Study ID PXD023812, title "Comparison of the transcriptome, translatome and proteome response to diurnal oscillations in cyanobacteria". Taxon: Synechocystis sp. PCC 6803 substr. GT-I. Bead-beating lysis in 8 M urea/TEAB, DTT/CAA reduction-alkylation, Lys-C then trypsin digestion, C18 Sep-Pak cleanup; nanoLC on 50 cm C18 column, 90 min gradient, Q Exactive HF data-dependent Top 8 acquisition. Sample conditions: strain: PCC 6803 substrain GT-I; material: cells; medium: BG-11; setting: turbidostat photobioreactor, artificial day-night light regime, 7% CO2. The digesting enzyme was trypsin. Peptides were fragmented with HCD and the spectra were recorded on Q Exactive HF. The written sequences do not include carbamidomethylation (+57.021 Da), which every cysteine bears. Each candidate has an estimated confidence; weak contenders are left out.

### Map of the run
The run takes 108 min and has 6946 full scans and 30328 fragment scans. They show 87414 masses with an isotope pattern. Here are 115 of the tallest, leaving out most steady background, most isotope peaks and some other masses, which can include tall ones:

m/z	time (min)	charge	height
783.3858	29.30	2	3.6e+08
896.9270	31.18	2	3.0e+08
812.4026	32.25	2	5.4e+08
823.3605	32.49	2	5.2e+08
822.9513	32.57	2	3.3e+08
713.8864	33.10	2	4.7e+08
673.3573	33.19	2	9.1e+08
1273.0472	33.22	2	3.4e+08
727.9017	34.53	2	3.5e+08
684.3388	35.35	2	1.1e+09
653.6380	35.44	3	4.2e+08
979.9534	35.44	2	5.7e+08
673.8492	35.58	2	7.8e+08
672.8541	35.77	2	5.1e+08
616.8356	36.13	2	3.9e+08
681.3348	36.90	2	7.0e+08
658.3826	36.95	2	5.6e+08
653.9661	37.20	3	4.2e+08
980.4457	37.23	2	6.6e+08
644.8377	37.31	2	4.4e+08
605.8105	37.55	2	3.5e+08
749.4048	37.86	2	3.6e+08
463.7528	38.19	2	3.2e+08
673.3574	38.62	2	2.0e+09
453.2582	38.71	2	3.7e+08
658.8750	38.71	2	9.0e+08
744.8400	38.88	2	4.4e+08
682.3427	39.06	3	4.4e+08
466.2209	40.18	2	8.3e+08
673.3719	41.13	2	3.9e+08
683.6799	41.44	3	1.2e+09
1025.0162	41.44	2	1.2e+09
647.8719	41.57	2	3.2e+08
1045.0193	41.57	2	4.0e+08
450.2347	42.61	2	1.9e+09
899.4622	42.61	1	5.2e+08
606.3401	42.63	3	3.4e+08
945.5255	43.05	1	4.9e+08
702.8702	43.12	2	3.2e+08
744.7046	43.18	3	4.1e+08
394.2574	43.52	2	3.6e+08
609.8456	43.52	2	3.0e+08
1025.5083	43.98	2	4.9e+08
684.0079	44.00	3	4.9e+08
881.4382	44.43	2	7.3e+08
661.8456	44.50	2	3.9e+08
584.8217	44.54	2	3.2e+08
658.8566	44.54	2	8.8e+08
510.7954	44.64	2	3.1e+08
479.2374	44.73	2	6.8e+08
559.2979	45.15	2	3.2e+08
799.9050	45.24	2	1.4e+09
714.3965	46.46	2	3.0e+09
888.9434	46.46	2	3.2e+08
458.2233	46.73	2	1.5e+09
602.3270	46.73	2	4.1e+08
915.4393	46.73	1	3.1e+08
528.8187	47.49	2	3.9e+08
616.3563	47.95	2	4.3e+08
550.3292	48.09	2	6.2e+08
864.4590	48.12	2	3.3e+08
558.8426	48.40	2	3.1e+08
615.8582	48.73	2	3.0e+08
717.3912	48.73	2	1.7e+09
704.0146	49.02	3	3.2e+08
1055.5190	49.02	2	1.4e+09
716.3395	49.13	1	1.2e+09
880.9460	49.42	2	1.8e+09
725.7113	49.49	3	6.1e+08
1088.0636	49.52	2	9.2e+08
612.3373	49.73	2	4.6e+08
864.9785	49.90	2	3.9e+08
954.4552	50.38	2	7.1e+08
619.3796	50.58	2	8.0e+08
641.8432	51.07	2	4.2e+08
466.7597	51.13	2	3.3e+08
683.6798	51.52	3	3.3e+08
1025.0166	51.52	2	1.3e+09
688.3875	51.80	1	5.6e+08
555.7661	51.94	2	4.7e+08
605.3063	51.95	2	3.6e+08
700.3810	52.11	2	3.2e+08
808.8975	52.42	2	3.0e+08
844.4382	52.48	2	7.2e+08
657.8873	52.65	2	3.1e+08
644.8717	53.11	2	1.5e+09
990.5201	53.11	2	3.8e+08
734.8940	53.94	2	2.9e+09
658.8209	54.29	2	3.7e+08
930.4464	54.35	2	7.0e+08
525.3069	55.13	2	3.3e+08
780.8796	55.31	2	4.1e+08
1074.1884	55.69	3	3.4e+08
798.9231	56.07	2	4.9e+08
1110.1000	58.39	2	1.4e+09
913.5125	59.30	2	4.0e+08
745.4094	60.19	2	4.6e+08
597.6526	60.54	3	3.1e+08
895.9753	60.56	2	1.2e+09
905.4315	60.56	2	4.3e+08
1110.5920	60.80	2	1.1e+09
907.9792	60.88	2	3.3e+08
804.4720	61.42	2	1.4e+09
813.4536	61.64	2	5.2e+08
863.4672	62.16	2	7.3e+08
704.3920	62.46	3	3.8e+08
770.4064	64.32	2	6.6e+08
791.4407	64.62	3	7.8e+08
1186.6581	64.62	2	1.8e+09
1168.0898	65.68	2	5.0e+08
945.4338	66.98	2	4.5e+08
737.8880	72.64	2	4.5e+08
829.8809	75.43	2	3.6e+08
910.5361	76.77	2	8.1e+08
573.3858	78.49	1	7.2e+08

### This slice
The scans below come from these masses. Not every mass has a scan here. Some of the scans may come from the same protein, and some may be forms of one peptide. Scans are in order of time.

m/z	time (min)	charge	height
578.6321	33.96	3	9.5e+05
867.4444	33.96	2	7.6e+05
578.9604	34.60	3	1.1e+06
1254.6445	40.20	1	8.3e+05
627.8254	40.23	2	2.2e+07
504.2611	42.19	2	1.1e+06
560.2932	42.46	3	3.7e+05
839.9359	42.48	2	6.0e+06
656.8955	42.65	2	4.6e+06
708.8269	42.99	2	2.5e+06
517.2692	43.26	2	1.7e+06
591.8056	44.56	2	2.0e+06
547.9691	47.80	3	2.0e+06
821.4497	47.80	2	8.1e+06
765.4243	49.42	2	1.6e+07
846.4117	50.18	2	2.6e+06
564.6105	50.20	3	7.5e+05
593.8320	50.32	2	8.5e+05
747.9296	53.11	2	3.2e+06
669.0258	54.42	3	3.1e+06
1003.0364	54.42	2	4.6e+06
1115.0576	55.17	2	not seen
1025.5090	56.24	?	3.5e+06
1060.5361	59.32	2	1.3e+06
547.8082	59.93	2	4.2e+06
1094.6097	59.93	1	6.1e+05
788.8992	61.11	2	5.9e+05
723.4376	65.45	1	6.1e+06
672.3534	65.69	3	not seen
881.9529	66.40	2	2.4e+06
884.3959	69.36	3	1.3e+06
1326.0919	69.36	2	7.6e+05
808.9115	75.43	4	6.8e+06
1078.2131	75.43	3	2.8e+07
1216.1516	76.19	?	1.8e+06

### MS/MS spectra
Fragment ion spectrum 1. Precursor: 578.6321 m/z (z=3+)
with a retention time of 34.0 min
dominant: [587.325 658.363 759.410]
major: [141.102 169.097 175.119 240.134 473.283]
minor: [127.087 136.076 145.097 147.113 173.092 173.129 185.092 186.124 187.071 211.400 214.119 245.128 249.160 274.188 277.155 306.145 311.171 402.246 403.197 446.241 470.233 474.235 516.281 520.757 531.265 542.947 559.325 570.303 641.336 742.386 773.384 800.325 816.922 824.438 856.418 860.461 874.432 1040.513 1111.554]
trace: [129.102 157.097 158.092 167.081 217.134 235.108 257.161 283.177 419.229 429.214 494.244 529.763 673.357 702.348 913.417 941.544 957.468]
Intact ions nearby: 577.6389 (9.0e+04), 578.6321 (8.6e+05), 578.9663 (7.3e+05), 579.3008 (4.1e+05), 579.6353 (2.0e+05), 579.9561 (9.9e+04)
Marked peaks:
m/z 136.076: imm. Y
m/z 141.102: a2
m/z 145.097: int. TA-CO
m/z 158.092: y1-NH3
m/z 169.097: b2
m/z 173.092: int. TA
m/z 175.119: y1
m/z 187.071: int. AD
m/z 235.108: int. AY
m/z 240.134: b3
m/z 249.160: int. YI-CO
m/z 257.161: y2-NH3
m/z 274.188: y2
m/z 277.155: int. YI
m/z 283.177: a4
m/z 306.145: int. AAY
m/z 311.171: b4
m/z 402.246: y3
m/z 403.197: int. PAAY
m/z 419.229: int. AAYI
m/z 446.241: a5
m/z 473.283: y4
m/z 474.235: b5
m/z 516.281: int. PAAYI
m/z 529.763: y10-H2O²⁺
m/z 559.325: a6
m/z 570.303: y5-NH3
m/z 587.325: b6
m/z 641.336: y6-NH3
m/z 658.363: b7
m/z 742.386: y7-NH3
m/z 759.410: y7
m/z 773.384: b8
m/z 856.418: b9-H2O
m/z 860.461: y8
m/z 874.432: b9
m/z 957.468: b10-H2O
Best candidate: APAAYIADTTTANAQVR
Match confidence: 0.99

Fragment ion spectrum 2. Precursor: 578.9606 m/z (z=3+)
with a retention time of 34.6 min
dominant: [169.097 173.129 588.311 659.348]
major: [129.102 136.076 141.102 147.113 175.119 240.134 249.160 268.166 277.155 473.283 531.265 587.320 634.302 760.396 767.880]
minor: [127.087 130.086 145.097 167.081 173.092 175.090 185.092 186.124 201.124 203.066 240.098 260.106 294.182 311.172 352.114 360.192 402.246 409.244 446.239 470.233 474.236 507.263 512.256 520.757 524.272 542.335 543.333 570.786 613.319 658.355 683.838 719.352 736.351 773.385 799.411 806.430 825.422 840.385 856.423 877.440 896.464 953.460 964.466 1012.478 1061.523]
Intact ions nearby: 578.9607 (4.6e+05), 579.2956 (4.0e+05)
Relative to scan 1, the neutral mass is about 0.99 Da heavier. Shared peaks include scan 1's b4, b5, b6, b7, b8, y1, y3 and y4. Moved by the same mass: scan 1's y7 to 760.396.
Marked peaks:
m/z 136.076: imm. Y
m/z 141.102: a2
m/z 145.097: int. TA-CO
m/z 169.097: b2
m/z 173.092: int. TA
m/z 175.119: y1
m/z 240.134: b3
m/z 249.160: int. YI-CO
m/z 277.155: int. YI
m/z 311.172: b4
m/z 402.246: y3
m/z 446.239: a5
m/z 473.283: y4
m/z 474.236: b5
m/z 587.320: b6
m/z 588.311: y5
m/z 658.355: b7
m/z 659.348: y6
m/z 760.396: y7
m/z 773.385: b8
m/z 856.423: b9-H2O
Best candidate: APAAYIADTTTAN[Deamidated]AQVR
Match confidence: 0.99

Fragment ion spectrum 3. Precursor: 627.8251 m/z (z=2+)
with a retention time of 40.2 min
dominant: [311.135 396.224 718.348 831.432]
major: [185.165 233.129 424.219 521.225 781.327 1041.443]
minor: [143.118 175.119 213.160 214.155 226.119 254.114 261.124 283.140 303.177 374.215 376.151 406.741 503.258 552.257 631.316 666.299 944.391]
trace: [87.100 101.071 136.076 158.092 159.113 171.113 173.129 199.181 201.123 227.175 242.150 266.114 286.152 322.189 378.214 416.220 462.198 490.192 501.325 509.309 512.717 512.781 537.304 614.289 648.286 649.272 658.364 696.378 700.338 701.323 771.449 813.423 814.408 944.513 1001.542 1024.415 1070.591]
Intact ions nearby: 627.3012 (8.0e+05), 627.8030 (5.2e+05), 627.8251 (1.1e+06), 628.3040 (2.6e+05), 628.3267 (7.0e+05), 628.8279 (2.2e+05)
Marked peaks:
m/z 101.071: imm. Q
m/z 143.118: int. GI-CO
m/z 158.092: y1-NH3
m/z 171.113: int. GI
m/z 173.129: int. IS-CO
m/z 175.119: y1
m/z 199.181: int. II-CO
m/z 201.123: int. IS
m/z 226.119: a3
m/z 227.175: int. II
m/z 242.150: int. AGI
m/z 254.114: b3
m/z 283.140: a4
m/z 286.152: y2-NH3
m/z 303.177: y2
m/z 311.135: b4
m/z 374.215: y3
m/z 396.224: a5
m/z 416.220: y7²⁺
m/z 424.219: b5
m/z 503.258: y4
m/z 509.309: a6
m/z 537.304: b6
m/z 614.289: y5-NH3
m/z 631.316: y5
m/z 700.338: y6-H2O
m/z 701.323: y6-NH3
m/z 718.348: y6
m/z 813.423: y7-H2O
m/z 814.408: y7-NH3
m/z 831.432: y7
m/z 944.513: y8
m/z 1001.542: y9
Best candidate: [Gln->pyro-Glu]-QAAGIISQEAQR
Match confidence: 0.99

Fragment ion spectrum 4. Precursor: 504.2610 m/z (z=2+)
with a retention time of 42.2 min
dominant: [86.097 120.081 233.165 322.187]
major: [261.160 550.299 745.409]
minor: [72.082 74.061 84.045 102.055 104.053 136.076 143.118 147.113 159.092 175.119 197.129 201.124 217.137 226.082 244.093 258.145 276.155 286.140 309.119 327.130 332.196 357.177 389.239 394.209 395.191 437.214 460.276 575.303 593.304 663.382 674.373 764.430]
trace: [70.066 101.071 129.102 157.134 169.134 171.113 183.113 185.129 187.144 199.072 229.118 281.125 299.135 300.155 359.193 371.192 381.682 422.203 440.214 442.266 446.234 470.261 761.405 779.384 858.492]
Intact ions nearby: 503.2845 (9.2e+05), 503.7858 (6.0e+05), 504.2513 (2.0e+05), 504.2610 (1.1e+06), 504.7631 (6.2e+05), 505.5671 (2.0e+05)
Marked peaks:
m/z 74.061: imm. T
m/z 84.045: imm. E-H2O
m/z 86.097: imm. L/I
m/z 102.055: a1
m/z 120.081: imm. F
m/z 175.119: y1
m/z 201.124: int. ID-CO
m/z 226.082: b2-H2O
m/z 229.118: int. ID
m/z 244.093: b2
m/z 322.187: y2
m/z 327.130: b3-H2O
m/z 332.196: y5²⁺
m/z 437.214: y3
m/z 440.214: b4-H2O
m/z 442.266: int. NTLI
m/z 550.299: y4
m/z 663.382: y5
m/z 764.430: y6
Best candidate: ENTLIDFR
Match confidence: 0.99
Likely also present: FLAVDAIEK, 2+, precursor 503.28. Ions: y1 147.113, b2 261.160, y2 276.155, y3 389.239, y4 460.276, y5 575.303, y6 674.373, y7 745.409, y8 858.492

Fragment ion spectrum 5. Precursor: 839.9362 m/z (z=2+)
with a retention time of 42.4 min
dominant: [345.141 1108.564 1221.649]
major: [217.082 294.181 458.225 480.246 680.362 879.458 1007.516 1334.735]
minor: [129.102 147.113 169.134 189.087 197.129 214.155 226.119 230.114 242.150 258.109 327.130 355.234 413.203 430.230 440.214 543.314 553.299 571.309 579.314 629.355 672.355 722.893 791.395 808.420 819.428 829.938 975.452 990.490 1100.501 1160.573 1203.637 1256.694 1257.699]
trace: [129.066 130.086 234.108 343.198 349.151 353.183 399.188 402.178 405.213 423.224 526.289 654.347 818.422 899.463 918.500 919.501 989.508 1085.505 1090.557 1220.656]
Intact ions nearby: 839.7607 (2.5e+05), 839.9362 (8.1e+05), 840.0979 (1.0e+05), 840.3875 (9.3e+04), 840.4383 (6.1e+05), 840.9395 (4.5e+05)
Marked peaks:
m/z 129.102: y1-H2O
m/z 130.086: y1-NH3
m/z 147.113: y1
m/z 189.087: a2
m/z 214.155: int. QL-CO
m/z 217.082: b2
m/z 230.114: int. TQ
m/z 242.150: int. QL
m/z 258.109: int. EQ
m/z 294.181: y2
m/z 327.130: b3-H2O
m/z 343.198: int. LTQ
m/z 345.141: b3
m/z 355.234: int. QLL
m/z 405.213: y3-H2O
m/z 423.224: y3
m/z 430.230: a4
m/z 440.214: b4-H2O
m/z 458.225: b4
m/z 480.246: y4
m/z 543.314: a5
m/z 553.299: b5-H2O
m/z 571.309: b5
m/z 579.314: y5
m/z 654.347: b6-H2O
m/z 672.355: b6
m/z 680.362: y6
m/z 722.893: y13-H2O²⁺
m/z 791.395: y7-NH3
m/z 808.420: y7
m/z 879.458: y8
m/z 989.508: y9-H2O
m/z 990.490: y9-NH3
m/z 1007.516: y9
m/z 1090.557: y10-H2O
m/z 1108.564: y10
m/z 1203.637: y11-H2O
m/z 1221.649: y11
m/z 1334.735: y12
Best candidate: SEQLLTQAQTVGEFK
Match confidence: 0.99

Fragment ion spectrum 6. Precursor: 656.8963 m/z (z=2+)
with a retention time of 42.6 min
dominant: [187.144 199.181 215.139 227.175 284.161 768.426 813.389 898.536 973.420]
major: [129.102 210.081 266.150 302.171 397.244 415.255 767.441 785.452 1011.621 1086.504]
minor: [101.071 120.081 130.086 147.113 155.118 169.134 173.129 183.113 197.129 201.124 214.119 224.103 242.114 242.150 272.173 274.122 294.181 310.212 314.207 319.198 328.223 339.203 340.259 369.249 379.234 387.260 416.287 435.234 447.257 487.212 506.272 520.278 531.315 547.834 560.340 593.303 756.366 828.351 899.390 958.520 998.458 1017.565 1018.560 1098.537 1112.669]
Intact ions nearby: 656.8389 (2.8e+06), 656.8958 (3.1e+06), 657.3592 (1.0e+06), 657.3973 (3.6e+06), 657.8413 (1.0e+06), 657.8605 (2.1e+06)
Marked peaks:
m/z 101.071: imm. Q
m/z 129.102: y1-H2O
m/z 130.086: y1-NH3
m/z 147.113: y1
m/z 173.129: a2
m/z 183.113: b2-H2O
m/z 201.124: b2
m/z 284.161: b3-H2O
m/z 302.171: b3
m/z 310.212: int. TLI-H2O
m/z 319.198: y3
m/z 328.223: int. TLI
m/z 339.203: int. IQP
m/z 387.260: a4
m/z 397.244: b4-H2O
m/z 415.255: b4
m/z 447.257: y4
m/z 547.834: y10-H2O²⁺
m/z 560.340: y5
m/z 767.441: y7-H2O
m/z 768.426: y7-NH3
m/z 785.452: y7
m/z 898.536: y8
m/z 1011.621: y9
m/z 1112.669: y10
Best candidate: LSTLIQPLQTAK
Match confidence: 0.99
Likely also present: LLICGYSAYPR, 2+, precursor 656.84. Ions: b2 227.175, y2 272.173, b3 340.259, y3 435.234, y4 506.272, y5 593.303, y6 756.366, y7 813.389, y8 973.420, y9 1086.504

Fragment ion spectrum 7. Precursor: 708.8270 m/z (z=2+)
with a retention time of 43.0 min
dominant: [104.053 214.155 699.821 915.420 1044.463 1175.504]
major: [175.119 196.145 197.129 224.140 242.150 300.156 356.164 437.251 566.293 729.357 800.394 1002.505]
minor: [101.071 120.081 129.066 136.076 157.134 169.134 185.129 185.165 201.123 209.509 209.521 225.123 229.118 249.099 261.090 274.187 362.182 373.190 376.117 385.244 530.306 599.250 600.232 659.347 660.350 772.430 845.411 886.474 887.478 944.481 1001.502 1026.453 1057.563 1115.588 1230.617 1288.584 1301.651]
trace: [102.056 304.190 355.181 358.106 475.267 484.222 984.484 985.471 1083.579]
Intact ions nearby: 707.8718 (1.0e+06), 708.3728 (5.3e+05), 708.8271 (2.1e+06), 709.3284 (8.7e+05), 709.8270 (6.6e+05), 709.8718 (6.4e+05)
Marked peaks:
m/z 101.071: a1
m/z 102.056: imm. E
m/z 104.053: imm. M
m/z 136.076: imm. Y
m/z 175.119: y1
m/z 214.155: a2
m/z 224.140: b2-H2O
m/z 225.123: b2-NH3
m/z 242.150: b2
m/z 261.090: int. ME
m/z 274.187: y2
m/z 355.181: b3-H2O
m/z 356.164: b3-NH3
m/z 358.106: int. MED-H2O
m/z 373.190: b3
m/z 376.117: int. MED
m/z 437.251: y3
m/z 484.222: b4-H2O
m/z 566.293: y4
m/z 599.250: b5-H2O
m/z 600.232: b5-NH3
m/z 699.821: p-H2O²⁺
m/z 729.357: y5
m/z 800.394: y6
m/z 915.420: y7
m/z 1026.453: y8-H2O
m/z 1044.463: y8
m/z 1175.504: y9
m/z 1288.584: y10
Best candidate: QLMEDAYEYVR
Match confidence: 0.99

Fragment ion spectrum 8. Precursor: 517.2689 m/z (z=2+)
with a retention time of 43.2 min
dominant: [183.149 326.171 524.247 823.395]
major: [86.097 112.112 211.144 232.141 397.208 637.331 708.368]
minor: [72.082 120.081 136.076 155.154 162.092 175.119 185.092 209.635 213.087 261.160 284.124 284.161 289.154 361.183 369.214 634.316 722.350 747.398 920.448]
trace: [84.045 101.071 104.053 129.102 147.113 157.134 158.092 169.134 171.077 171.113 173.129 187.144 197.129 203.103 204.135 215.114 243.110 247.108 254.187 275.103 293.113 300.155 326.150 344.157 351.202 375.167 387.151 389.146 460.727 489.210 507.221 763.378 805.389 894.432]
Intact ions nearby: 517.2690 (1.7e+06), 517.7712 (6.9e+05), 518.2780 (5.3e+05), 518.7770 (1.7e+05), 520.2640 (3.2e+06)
Marked peaks:
m/z 84.045: imm. E-H2O
m/z 86.097: imm. L/I
m/z 112.112: a1
m/z 136.076: imm. Y
m/z 158.092: y1-NH3
m/z 175.119: y1
m/z 183.149: a2
m/z 211.144: b2
m/z 215.114: y2-NH3
m/z 232.141: y2
m/z 275.103: int. YE-H2O
m/z 293.113: int. YE
m/z 300.155: int. DAI
m/z 326.171: b3
m/z 344.157: y3-NH3
m/z 361.183: y3
m/z 369.214: a4
m/z 397.208: b4
m/z 507.221: y4-NH3
m/z 524.247: y4
m/z 637.331: y5
m/z 708.368: y6
m/z 805.389: y7-H2O
m/z 823.395: y7
m/z 894.432: y8
Best candidate: [Delta:H(2)C(2)]-LADAIYEGR
Match confidence: 0.80

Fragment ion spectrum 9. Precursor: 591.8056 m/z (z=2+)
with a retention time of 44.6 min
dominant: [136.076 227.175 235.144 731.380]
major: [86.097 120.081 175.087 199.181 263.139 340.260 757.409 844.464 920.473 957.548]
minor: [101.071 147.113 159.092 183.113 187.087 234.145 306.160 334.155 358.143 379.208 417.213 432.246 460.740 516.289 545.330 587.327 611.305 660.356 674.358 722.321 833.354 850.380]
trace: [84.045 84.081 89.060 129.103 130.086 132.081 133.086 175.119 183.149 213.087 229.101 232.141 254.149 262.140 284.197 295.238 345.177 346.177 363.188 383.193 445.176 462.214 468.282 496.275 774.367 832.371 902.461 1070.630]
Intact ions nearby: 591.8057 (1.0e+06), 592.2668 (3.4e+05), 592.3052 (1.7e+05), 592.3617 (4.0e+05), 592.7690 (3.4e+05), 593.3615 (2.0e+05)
Marked peaks:
m/z 84.081: imm. K-NH3
m/z 86.097: imm. L/I
m/z 129.103: y1-H2O
m/z 130.086: y1-NH3
m/z 136.076: imm. Y
m/z 147.113: y1
m/z 213.087: int. PD
m/z 235.144: a2
m/z 262.140: y2
m/z 263.139: b2
m/z 284.197: int. LGL
m/z 379.208: y7²⁺
m/z 383.193: int. PDLG
m/z 432.246: y4
m/z 460.740: y8²⁺
m/z 496.275: int. PDLGL
m/z 545.330: y5
m/z 611.305: int. PDLGLD
m/z 660.356: y6
m/z 757.409: y7
m/z 902.461: y8-H2O
m/z 920.473: y8
Best candidate: YVYPDLGLDK
Match confidence: 0.99
Likely also present: FWQMPMESK, 2+, precursor 592.27. Ions: y2 234.145, b2 334.155, y3 363.188, b3 462.214, y6 722.321, y7 850.380

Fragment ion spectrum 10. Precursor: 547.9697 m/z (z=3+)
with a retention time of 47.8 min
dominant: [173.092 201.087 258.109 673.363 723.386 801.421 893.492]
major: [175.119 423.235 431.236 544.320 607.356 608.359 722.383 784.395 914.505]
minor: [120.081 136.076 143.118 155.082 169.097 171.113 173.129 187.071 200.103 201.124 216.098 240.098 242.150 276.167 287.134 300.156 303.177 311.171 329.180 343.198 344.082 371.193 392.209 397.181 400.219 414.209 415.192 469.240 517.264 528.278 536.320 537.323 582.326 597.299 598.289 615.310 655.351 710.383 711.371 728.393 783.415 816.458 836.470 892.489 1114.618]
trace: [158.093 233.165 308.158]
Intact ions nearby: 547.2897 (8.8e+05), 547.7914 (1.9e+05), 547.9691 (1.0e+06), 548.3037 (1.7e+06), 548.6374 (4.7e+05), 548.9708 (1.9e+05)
Marked peaks:
m/z 158.093: y1-NH3
m/z 173.129: a2
m/z 175.119: y1
m/z 201.124: b2
m/z 287.134: int. SQA
m/z 303.177: y2
m/z 311.171: b3-H2O
m/z 329.180: b3
m/z 392.209: y6-H2O²⁺
m/z 400.219: b4
m/z 414.209: y3-NH3
m/z 415.192: int. SQAQ
m/z 431.236: y3
m/z 528.278: b5
m/z 544.320: y4
m/z 597.299: b6-H2O
m/z 598.289: b6-NH3
m/z 615.310: b6
m/z 655.351: y5-H2O
m/z 673.363: y5
m/z 710.383: b7-H2O
m/z 711.371: b7-NH3
m/z 728.393: b7
m/z 783.415: y6-H2O
m/z 784.395: y6-NH3
m/z 801.421: y6
m/z 914.505: y7
m/z 1114.618: y9
Best candidate: ISQAQSLLQEIQQR
Match confidence: 0.99
Likely also present: AEGLDAIFTR, 2+, precursor 546.79. Ions: b2 201.087, b3 258.109, y2 276.167, b4 371.193, y3 423.235, y4 536.320, y5 607.356, y6 722.383, y8 892.489

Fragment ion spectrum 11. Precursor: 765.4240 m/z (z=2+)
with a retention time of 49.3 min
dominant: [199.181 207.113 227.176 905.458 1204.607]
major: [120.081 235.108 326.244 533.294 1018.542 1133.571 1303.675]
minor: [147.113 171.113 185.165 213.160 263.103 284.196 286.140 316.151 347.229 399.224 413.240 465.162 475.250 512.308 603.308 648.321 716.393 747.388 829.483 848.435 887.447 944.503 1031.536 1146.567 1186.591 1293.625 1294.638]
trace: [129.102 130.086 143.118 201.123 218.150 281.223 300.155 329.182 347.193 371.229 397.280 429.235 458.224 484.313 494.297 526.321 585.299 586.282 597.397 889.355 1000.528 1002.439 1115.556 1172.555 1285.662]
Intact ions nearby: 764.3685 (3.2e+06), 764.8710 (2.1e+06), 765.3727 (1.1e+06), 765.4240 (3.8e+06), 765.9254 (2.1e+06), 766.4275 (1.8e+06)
Marked peaks:
m/z 129.102: y1-H2O
m/z 130.086: y1-NH3
m/z 143.118: int. VA-CO
m/z 147.113: y1
m/z 171.113: int. VA
m/z 185.165: int. LV-CO
m/z 199.181: a2
m/z 201.123: int. TV
m/z 213.160: int. LV
m/z 227.176: b2
m/z 284.196: int. LVA
m/z 286.140: int. VAD
m/z 300.155: int. ADL
m/z 316.151: int. TVD
m/z 326.244: b3
m/z 347.229: y3
m/z 371.229: int. LGTV
m/z 397.280: b4
m/z 399.224: int. LVAD
m/z 484.313: a5
m/z 494.297: b5-H2O
m/z 512.308: b5
m/z 533.294: y5
m/z 648.321: y6
m/z 747.388: y7
m/z 848.435: y8
m/z 887.447: y9-H2O
m/z 905.458: y9
m/z 1000.528: y10-H2O
m/z 1018.542: y10
m/z 1115.556: y11-H2O
m/z 1133.571: y11
m/z 1186.591: y12-H2O
m/z 1204.607: y12
m/z 1285.662: y13-H2O
m/z 1303.675: y13
Best candidate: ILVADLGTVDGESLK
Match confidence: 0.99
Likely also present: SFFDSDIIQQEAK, 2+, precursor 764.37. Ions: y2 218.150, b2 235.108, y3 347.193, y4 475.250, y5 603.308, y6 716.393, y7 829.483, y8 944.503, y9 1031.536, y10 1146.567, y11 1293.625

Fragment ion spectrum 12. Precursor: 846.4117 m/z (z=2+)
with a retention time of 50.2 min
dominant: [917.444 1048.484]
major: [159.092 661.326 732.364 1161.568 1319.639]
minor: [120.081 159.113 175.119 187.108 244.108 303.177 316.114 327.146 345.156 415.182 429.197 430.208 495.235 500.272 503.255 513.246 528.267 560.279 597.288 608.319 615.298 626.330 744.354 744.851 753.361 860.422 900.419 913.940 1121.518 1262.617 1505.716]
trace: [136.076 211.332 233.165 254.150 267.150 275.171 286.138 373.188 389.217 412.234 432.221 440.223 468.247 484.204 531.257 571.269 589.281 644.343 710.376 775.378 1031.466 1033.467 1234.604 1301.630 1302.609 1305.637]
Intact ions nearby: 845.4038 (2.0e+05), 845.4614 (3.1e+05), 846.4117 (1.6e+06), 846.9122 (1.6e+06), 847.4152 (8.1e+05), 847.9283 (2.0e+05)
Marked peaks:
m/z 159.092: imm. W
m/z 159.113: a2
m/z 175.119: y1
m/z 187.108: b2
m/z 244.108: int. WG
m/z 303.177: y2
m/z 327.146: int. WGT-H2O
m/z 345.156: int. WGT
m/z 373.188: b3
m/z 430.208: b4
m/z 432.221: y3
m/z 503.255: y4
m/z 513.246: b5-H2O
m/z 531.257: b5
m/z 560.279: y5
m/z 626.330: b6-H2O
m/z 644.343: b6
m/z 661.326: y6
m/z 732.364: y7
m/z 744.354: y14-H2O²⁺
m/z 744.851: y14-NH3²⁺
m/z 753.361: y14²⁺
m/z 775.378: b7
m/z 860.422: y8
m/z 900.419: y9-NH3
m/z 917.444: y9
m/z 1031.466: y10-NH3
m/z 1048.484: y10
m/z 1161.568: y11
m/z 1262.617: y12
m/z 1301.630: y13-H2O
m/z 1302.609: y13-NH3
m/z 1319.639: y13
m/z 1505.716: y14
Best candidate: SVWGTLMGQATGAEQR
Match confidence: 0.99

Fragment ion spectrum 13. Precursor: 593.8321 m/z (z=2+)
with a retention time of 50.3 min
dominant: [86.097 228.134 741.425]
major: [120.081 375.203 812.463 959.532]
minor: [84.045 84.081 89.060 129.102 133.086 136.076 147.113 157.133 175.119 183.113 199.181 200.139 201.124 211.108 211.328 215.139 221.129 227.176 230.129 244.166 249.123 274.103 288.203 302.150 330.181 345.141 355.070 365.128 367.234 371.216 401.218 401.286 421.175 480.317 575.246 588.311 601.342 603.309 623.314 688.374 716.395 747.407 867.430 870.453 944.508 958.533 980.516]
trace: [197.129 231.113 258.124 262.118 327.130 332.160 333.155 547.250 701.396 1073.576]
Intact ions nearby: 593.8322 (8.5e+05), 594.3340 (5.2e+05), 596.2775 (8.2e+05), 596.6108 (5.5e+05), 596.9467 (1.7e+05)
Marked peaks:
m/z 84.045: imm. Q-NH3
m/z 86.097: imm. L/I
m/z 120.081: imm. F
m/z 175.119: y1
m/z 199.181: int. IL-CO
m/z 200.139: a2
m/z 211.108: b2-NH3
m/z 227.176: int. IL
m/z 228.134: b2
m/z 262.118: int. NF
m/z 288.203: y2
m/z 333.155: int. NFA
m/z 371.216: y6²⁺
m/z 375.203: b3
m/z 401.286: y3
m/z 741.425: y6
m/z 812.463: y7
m/z 959.532: y8
m/z 1073.576: y9
Best candidate: LNFAPQDILR
Match confidence: 0.99

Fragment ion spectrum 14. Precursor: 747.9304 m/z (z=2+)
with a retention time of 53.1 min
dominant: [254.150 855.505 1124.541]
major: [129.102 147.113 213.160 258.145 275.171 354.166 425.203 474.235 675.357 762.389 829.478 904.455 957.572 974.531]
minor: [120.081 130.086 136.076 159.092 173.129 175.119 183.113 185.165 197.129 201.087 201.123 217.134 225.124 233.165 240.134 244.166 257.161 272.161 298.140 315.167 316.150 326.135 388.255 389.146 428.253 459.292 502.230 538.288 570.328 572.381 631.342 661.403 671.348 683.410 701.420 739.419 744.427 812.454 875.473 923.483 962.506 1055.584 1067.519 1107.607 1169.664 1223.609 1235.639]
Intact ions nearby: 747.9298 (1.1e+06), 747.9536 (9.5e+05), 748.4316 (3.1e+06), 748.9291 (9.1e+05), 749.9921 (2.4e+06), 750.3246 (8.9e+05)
Marked peaks:
m/z 129.102: y1-H2O
m/z 130.086: y1-NH3
m/z 147.113: y1
m/z 197.129: a2
m/z 225.124: b2
m/z 257.161: y2-H2O
m/z 258.145: y2-NH3
m/z 275.171: y2
m/z 354.166: b3
m/z 388.255: y3
m/z 425.203: b4
m/z 459.292: y4
m/z 538.288: b5
m/z 572.381: y5
m/z 683.410: y6-H2O
m/z 701.420: y6
m/z 739.419: p-NH3²⁺
m/z 812.454: y7-NH3
m/z 829.478: y7
m/z 923.483: b8
m/z 957.572: y8
m/z 1107.607: b10
Best candidate: [Gln->pyro-Glu]-QLEALKQELALQK
Match confidence: 0.99

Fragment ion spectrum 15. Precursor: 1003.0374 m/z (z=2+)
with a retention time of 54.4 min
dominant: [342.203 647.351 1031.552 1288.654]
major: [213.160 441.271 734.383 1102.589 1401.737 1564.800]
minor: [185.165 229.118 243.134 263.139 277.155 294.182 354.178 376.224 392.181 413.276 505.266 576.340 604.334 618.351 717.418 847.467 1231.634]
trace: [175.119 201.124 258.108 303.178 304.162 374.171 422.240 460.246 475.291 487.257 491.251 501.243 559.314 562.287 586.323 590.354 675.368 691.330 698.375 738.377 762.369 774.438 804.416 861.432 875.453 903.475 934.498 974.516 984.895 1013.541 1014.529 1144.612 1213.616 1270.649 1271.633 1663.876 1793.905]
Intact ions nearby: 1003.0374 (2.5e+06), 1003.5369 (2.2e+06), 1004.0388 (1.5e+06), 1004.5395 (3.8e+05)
Marked peaks:
m/z 185.165: a2
m/z 201.124: int. SL
m/z 213.160: b2
m/z 229.118: int. EV
m/z 243.134: int. IE
m/z 258.108: int. GEA
m/z 263.139: int. VY
m/z 277.155: y2-NH3
m/z 294.182: y2
m/z 342.203: b3
m/z 354.178: int. PQQ
m/z 374.171: int. EVY-H2O
m/z 376.224: int. VYL
m/z 392.181: int. EVY
m/z 413.276: a4
m/z 422.240: y3
m/z 441.271: b4
m/z 501.243: int. PQQF
m/z 505.266: int. IEVY
m/z 576.340: a5
m/z 586.323: b5-H2O
m/z 604.334: b5
m/z 647.351: y5
m/z 717.418: b6
m/z 734.383: y6
m/z 774.438: b7
m/z 847.467: y7
m/z 903.475: b8
m/z 934.498: y8
m/z 974.516: b9
m/z 1013.541: y9-H2O
m/z 1014.529: y9-NH3
m/z 1031.552: y9
m/z 1102.589: y10
m/z 1213.616: y11-H2O
m/z 1231.634: y11
m/z 1270.649: y12-H2O
m/z 1271.633: y12-NH3
m/z 1288.654: y12
m/z 1401.737: y13
m/z 1564.800: y14
m/z 1663.876: y15
Best candidate: VIEVYLGEAPSLSPQQFK
Match confidence: 0.99

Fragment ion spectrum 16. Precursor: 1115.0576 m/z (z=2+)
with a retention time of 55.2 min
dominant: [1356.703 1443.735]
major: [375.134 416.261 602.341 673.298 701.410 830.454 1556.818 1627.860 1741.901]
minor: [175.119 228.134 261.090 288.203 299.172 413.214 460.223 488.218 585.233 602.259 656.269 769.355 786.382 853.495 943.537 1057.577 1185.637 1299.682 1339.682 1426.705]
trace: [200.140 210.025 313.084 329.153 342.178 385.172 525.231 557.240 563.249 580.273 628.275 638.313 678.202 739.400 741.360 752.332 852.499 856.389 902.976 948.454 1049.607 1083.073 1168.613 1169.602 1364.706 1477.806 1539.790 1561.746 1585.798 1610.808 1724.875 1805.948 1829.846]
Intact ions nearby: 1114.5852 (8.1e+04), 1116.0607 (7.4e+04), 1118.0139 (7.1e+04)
Marked peaks:
m/z 175.119: y1
m/z 200.140: int. NL-CO
m/z 228.134: int. NL
m/z 261.090: b2
m/z 288.203: y2
m/z 299.172: int. LNA
m/z 342.178: int. NLN
m/z 375.134: b3
m/z 413.214: int. NLNA
m/z 416.261: y3
m/z 460.223: a4
m/z 488.218: b4
m/z 585.233: b5-NH3
m/z 602.259: b5
m/z 602.341: y4
m/z 656.269: b6-NH3
m/z 673.298: b6
m/z 701.410: y5
m/z 769.355: b7-NH3
m/z 786.382: b7
m/z 830.454: y6
m/z 856.389: b8-NH3
m/z 943.537: y7
m/z 1057.577: y8
m/z 1168.613: y9-NH3
m/z 1185.637: y9
m/z 1299.682: y10
m/z 1339.682: y11-NH3
m/z 1356.703: y11
m/z 1426.705: y12-NH3
m/z 1443.735: y12
m/z 1539.790: y13-NH3
m/z 1556.818: y13
m/z 1627.860: y14
m/z 1724.875: y15-NH3
m/z 1741.901: y15
Best candidate: MENLNALSGNQNLEVWQLR
Match confidence: 0.99

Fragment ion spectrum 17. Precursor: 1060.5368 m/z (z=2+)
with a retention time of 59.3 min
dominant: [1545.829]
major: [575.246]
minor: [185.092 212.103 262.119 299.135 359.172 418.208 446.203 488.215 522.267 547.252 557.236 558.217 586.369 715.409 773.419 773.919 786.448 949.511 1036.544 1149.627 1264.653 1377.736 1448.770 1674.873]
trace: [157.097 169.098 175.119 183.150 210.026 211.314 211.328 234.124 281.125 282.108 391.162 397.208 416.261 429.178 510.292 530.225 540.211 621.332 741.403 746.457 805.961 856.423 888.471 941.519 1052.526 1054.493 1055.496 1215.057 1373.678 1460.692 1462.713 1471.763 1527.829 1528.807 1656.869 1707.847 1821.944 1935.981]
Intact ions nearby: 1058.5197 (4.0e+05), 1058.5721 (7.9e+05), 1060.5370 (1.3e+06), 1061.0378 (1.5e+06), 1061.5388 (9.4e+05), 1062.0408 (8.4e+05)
Marked peaks:
m/z 157.097: a2
m/z 169.098: int. PA
m/z 175.119: y1
m/z 185.092: b2
m/z 212.103: int. PN
m/z 234.124: int. NF-CO
m/z 262.119: int. NF
m/z 281.125: b3-H2O
m/z 282.108: b3-NH3
m/z 299.135: b3
m/z 359.172: int. PNF
m/z 391.162: int. NFE
m/z 397.208: int. PALD
m/z 416.261: y3
m/z 418.208: a4
m/z 429.178: b4-NH3
m/z 446.203: b4
m/z 488.215: int. PNFE
m/z 510.292: int. PALDL
m/z 547.252: a5
m/z 557.236: b5-H2O
m/z 558.217: b5-NH3
m/z 575.246: b5
m/z 586.369: y5
m/z 715.409: y6
m/z 773.419: y14²⁺
m/z 773.919: y14²⁺ M+1
m/z 786.448: y7
m/z 856.423: b8
m/z 949.511: y8
m/z 1036.544: y9
m/z 1149.627: y10
m/z 1264.653: y11
m/z 1377.736: y12
m/z 1448.770: y13
m/z 1527.829: y14-H2O
m/z 1528.807: y14-NH3
m/z 1545.829: y14
m/z 1656.869: y15-H2O
m/z 1674.873: y15
m/z 1821.944: y16
m/z 1935.981: y17
Best candidate: SPNFEPALDLSYAEGIQLR
Match confidence: 0.99

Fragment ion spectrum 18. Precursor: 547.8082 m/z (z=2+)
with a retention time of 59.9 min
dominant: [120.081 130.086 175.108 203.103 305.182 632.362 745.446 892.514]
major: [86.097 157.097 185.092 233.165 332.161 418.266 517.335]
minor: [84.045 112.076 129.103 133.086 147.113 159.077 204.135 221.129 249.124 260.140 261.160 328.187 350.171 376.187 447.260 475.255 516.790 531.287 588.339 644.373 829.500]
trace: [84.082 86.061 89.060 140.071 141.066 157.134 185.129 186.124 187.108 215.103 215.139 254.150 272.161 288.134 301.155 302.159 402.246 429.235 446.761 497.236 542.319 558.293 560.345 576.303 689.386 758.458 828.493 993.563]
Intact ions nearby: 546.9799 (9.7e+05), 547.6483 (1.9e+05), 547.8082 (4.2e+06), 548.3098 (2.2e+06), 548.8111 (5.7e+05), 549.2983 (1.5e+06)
Marked peaks:
m/z 84.082: imm. K-NH3
m/z 86.097: imm. L/I
m/z 120.081: imm. F
m/z 129.103: y1-H2O
m/z 130.086: y1-NH3
m/z 141.066: int. TG-H2O
m/z 147.113: y1
m/z 159.077: int. TG
m/z 175.108: a2
m/z 185.092: b2-H2O
m/z 186.124: y2-H2O
m/z 187.108: y2-NH3
m/z 203.103: b2
m/z 204.135: y2
m/z 215.103: int. DV
m/z 215.139: int. IT
m/z 221.129: int. TF-CO
m/z 233.165: int. FL-CO
m/z 249.124: int. TF
m/z 254.150: int. ITG-H2O
m/z 261.160: int. FL
m/z 272.161: int. ITG
m/z 305.182: y3
m/z 328.187: int. LDV
m/z 332.161: b3-H2O
m/z 350.171: b3
m/z 376.187: int. FLD
m/z 418.266: y4
m/z 429.235: int. DVIT
m/z 446.761: y8²⁺
m/z 475.255: int. FLDV
m/z 517.335: y5
m/z 632.362: y6
m/z 745.446: y7
m/z 892.514: y8
m/z 993.563: y9
Best candidate: TTFLDVITGK
Match confidence: 0.99

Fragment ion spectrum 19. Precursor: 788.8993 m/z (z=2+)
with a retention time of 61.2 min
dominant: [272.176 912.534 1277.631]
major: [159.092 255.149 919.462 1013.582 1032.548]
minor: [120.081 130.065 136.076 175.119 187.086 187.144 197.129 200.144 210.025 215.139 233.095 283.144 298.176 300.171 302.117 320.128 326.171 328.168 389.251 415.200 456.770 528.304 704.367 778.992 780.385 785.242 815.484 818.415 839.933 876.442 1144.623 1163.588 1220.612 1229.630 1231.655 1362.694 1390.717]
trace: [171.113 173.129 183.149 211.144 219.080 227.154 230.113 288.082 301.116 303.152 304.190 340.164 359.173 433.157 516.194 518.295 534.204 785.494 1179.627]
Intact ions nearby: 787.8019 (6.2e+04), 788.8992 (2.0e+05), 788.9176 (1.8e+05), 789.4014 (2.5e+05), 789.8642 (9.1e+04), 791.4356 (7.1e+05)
Marked peaks:
m/z 159.092: imm. W
m/z 171.113: int. LG
m/z 175.119: y1
m/z 187.144: int. LT-CO
m/z 197.129: int. LT-H2O
m/z 215.139: int. LT
m/z 272.176: a2
m/z 300.171: b2
m/z 359.173: int. LGGM
m/z 389.251: y3
m/z 518.295: y4
m/z 704.367: y5
m/z 780.385: p-NH3²⁺
m/z 818.415: y6
m/z 919.462: y7
m/z 1032.548: y8
m/z 1163.588: y9
m/z 1220.612: y10
m/z 1277.631: y11
m/z 1390.717: y12
Best candidate: WLGGMLTNWETIR
Match confidence: 0.99

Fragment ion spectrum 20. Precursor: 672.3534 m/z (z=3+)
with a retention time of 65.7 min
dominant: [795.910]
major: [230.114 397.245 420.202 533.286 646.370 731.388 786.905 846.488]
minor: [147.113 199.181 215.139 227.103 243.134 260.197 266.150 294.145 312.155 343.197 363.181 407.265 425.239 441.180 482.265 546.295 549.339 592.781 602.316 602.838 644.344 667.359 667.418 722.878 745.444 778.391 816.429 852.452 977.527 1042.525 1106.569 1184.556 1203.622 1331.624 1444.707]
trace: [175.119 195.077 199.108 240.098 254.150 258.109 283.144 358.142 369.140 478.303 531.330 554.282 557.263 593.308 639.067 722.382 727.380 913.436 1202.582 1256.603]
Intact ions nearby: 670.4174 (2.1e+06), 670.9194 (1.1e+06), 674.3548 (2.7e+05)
Marked peaks:
m/z 147.113: y1
m/z 215.139: int. IE-CO
m/z 230.114: int. EQ-CO
m/z 240.098: int. EQ-H2O
m/z 243.134: int. IE
m/z 258.109: int. EQ
m/z 260.197: y2
m/z 294.145: b3-H2O
m/z 312.155: b3
m/z 397.245: a4
m/z 407.265: y3
m/z 425.239: b4
m/z 478.303: y4
m/z 482.265: y8²⁺
m/z 546.295: y9²⁺
m/z 549.339: y5
m/z 554.282: b5
m/z 602.838: y10²⁺
m/z 667.359: y11²⁺
m/z 722.382: y12-H2O²⁺
m/z 722.878: y12-NH3²⁺
m/z 731.388: y12²⁺
m/z 786.905: y13-H2O²⁺
m/z 795.910: y13²⁺
m/z 852.452: y14²⁺
Best candidate: [Gln->pyro-Glu]-QSLIEQELQREEAAFLK
Match confidence: 0.99

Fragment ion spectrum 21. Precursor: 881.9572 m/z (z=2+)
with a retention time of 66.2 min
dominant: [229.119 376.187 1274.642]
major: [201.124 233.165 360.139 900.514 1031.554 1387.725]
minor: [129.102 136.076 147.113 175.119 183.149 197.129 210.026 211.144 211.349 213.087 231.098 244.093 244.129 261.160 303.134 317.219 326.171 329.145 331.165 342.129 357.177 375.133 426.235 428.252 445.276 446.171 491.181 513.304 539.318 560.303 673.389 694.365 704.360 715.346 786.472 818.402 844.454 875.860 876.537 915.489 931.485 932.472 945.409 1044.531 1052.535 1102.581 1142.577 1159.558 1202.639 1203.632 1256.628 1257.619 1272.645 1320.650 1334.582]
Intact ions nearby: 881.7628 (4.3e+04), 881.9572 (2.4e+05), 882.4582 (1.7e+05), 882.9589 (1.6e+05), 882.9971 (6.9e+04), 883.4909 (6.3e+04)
Marked peaks:
m/z 129.102: y1-H2O
m/z 147.113: y1
m/z 201.124: a2
m/z 229.119: b2
m/z 233.165: int. LF-CO
m/z 244.093: int. N[Deamidated]Q
m/z 261.160: int. LF
m/z 317.219: y3
m/z 357.177: int. IN[Deamidated]Q
m/z 375.133: int. N[Deamidated]QM
m/z 376.187: b3
m/z 428.252: y4-NH3
m/z 445.276: y4
m/z 560.303: y5
m/z 673.389: y6
m/z 694.365: y12²⁺
m/z 786.472: y7
m/z 900.514: y8
m/z 1031.554: y9
m/z 1142.577: y10-NH3
m/z 1256.628: y11-H2O
m/z 1257.619: y11-NH3
m/z 1274.642: y11
m/z 1387.725: y12
Best candidate: DLFIN[Deamidated]QMNLLDQAVK
Match confidence: 0.90
Could also be: DLFINQ[Deamidated]MNLLDQAVK 0.10
Positional isomers that this scan does not fully resolve.

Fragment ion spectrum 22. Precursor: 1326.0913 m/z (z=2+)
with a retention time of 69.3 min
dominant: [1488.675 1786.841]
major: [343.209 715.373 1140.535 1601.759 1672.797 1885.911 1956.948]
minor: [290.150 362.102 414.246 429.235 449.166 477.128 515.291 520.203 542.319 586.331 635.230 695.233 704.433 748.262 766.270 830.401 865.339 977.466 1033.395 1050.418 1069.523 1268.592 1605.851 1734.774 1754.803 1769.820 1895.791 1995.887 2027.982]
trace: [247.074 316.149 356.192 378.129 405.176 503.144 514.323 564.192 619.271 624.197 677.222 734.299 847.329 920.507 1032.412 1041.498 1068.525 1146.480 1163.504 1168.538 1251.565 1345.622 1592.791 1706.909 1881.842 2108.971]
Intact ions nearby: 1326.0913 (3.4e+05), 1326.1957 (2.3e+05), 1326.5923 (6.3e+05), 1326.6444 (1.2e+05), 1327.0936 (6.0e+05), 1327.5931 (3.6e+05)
Marked peaks:
m/z 247.074: b2
m/z 290.150: int. FAA
m/z 343.209: y3
m/z 356.192: int. AAVN
m/z 362.102: b3
m/z 378.129: int. N[Deamidated]DF
m/z 405.176: int. DFAA
m/z 414.246: y4
m/z 449.166: int. N[Deamidated]DFA
m/z 477.128: b4
m/z 515.291: y5
m/z 586.331: y6
m/z 624.197: b5
m/z 677.222: b6-H2O
m/z 695.233: b6
m/z 715.373: y7
m/z 748.262: b7-H2O
m/z 766.270: b7
m/z 830.401: y8
m/z 847.329: b8-H2O
m/z 865.339: b8
m/z 977.466: y9
m/z 1032.412: b10-H2O
m/z 1033.395: b10-NH3
m/z 1050.418: b10
m/z 1140.535: y10
m/z 1146.480: b11-NH3
m/z 1163.504: b11
m/z 1251.565: y11-NH3
m/z 1268.592: y11
m/z 1488.675: y13
m/z 1601.759: y14
m/z 1672.797: y15
m/z 1769.820: y16-NH3
m/z 1786.841: y16
m/z 1885.911: y17
m/z 1956.948: y18
m/z 2027.982: y19
Best candidate: DMN[Deamidated]DFAAVNAIYGQYFDEATAPAR
Match confidence: 0.98

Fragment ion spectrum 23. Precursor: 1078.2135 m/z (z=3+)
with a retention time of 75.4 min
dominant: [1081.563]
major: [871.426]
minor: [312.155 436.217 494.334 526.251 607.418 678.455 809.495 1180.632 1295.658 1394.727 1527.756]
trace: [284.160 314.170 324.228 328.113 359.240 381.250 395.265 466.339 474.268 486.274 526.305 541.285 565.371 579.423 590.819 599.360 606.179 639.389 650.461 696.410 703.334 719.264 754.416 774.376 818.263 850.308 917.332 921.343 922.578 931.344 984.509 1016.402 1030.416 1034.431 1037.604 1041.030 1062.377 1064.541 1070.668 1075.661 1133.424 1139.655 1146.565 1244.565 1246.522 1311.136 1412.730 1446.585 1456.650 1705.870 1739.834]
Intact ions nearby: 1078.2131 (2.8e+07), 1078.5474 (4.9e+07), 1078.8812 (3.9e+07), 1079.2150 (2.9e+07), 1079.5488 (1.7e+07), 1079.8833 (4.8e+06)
Marked peaks:
m/z 312.155: int. PDV
m/z 314.170: int. DVV
m/z 324.228: int. IPI
m/z 328.113: int. DPD
m/z 359.240: y3
m/z 381.250: b4
m/z 395.265: int. PIIA
m/z 436.217: y8²⁺
m/z 466.339: a5
m/z 474.268: y4
m/z 494.334: b5
m/z 526.251: int. PDVVD
m/z 526.305: int. PIIAM
m/z 541.285: y10²⁺
m/z 579.423: a6
m/z 590.819: y11²⁺
m/z 607.418: b6
m/z 639.389: int. PIIAML
m/z 650.461: a7
m/z 678.455: b7
m/z 703.334: y6
m/z 774.376: y7
m/z 809.495: b8
m/z 871.426: y8
m/z 922.578: b9
m/z 984.509: y9
m/z 1037.604: b10
m/z 1064.541: y10-NH3
m/z 1081.563: y10
m/z 1180.632: y11
m/z 1295.658: y12
m/z 1394.727: y13
m/z 1412.730: b13
m/z 1527.756: b14
m/z 1705.870: y16
m/z 1739.834: b16
Best candidate: LGIPIIAMLDTNCDPDVVDVPIPANDDAIR
Match confidence: 0.99

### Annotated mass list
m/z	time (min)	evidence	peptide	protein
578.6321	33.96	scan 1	APAAYIADTTTANAQVR	chlH
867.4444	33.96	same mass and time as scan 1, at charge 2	APAAYIADTTTANAQVR	chlH
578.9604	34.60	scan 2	APAAYIADTTTAN[Deamidated]AQVR	chlH
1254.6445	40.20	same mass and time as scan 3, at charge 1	[Gln->pyro-Glu]-QAAGIISQEAQR	rpsB
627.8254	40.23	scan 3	[Gln->pyro-Glu]-QAAGIISQEAQR	rpsB
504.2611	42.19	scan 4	ENTLIDFR	Sll0096 protein (Q55883)
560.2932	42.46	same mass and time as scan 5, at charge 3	SEQLLTQAQTVGEFK	alaS
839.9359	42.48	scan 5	SEQLLTQAQTVGEFK	alaS
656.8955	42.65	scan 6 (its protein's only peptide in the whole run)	LSTLIQPLQTAK	Slr1024 protein (P73135) (rests on one peptide)
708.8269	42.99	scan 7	QLMEDAYEYVR	rpsB
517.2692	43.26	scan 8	[Delta:H(2)C(2)]-LADAIYEGR (uncertain)	rpsB, if the peptide is right
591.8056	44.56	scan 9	YVYPDLGLDK	chlH
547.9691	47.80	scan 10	ISQAQSLLQEIQQR	Sll0162 protein (Q55564)
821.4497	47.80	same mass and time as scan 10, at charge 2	ISQAQSLLQEIQQR	Sll0162 protein (Q55564)
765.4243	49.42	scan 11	ILVADLGTVDGESLK	alaS
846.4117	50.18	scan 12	SVWGTLMGQATGAEQR	livG
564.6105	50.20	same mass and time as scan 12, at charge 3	SVWGTLMGQATGAEQR	livG
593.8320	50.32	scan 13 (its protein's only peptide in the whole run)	LNFAPQDILR	Slr0184 protein (Q55573) (rests on one peptide)
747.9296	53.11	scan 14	[Gln->pyro-Glu]-QLEALKQELALQK	alaS
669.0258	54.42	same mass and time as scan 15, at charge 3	VIEVYLGEAPSLSPQQFK	livG
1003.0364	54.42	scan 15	VIEVYLGEAPSLSPQQFK	livG
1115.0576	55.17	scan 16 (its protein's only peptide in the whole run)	MENLNALSGNQNLEVWQLR	kaiB2 (rests on one peptide)
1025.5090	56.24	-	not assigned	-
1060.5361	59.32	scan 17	SPNFEPALDLSYAEGIQLR	Sll0096 protein (Q55883)
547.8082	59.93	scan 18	TTFLDVITGK	livG
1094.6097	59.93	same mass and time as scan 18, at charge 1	TTFLDVITGK	livG
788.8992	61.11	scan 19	WLGGMLTNWETIR	rpsB
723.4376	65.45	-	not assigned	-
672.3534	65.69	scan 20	[Gln->pyro-Glu]-QSLIEQELQREEAAFLK	alaS
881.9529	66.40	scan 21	DLFIN[Deamidated]QMNLLDQAVK (site uncertain)	chlH
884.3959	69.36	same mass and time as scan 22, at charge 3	DMN[Deamidated]DFAAVNAIYGQYFDEATAPAR	slr0709
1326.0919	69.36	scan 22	DMN[Deamidated]DFAAVNAIYGQYFDEATAPAR	slr0709
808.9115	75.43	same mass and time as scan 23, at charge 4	LGIPIIAMLDTNCDPDVVDVPIPANDDAIR	rpsB
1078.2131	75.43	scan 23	LGIPIIAMLDTNCDPDVVDVPIPANDDAIR	rpsB
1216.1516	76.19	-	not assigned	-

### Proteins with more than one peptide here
- Scans 1, 2, 9 and 21: 3 peptides of magnesium chelatase (chlH, P73020). These scans cover residues 212-221, 1044-1058 and 1193-1209 of its 1331 residues.
- Scans 3, 7, 19 and 23: 4 peptides of Small ribosomal subunit protein uS2 (rpsB, P74071). These scans cover residues 48-58, 75-86, 96-108 and 179-208 of its 269 residues. Scan 8 may belong here too.
- Scans 4 and 17: 2 peptides of Sll0096 protein (sll0096, Q55883). These scans cover residues 135-142 and 193-211 of its 448 residues.
- Scans 5, 11, 14 and 20: 4 peptides of Alanine--tRNA ligase (alaS, P74423). These scans cover residues 347-363 and 743-785 of its 877 residues.
- Scans 12, 15 and 18: 3 peptides of High-affinity branched-chain amino acid transport ATP-binding protein (livG, Q55614). These scans cover residues 45-54, 110-125 and 238-255 of its 373 residues.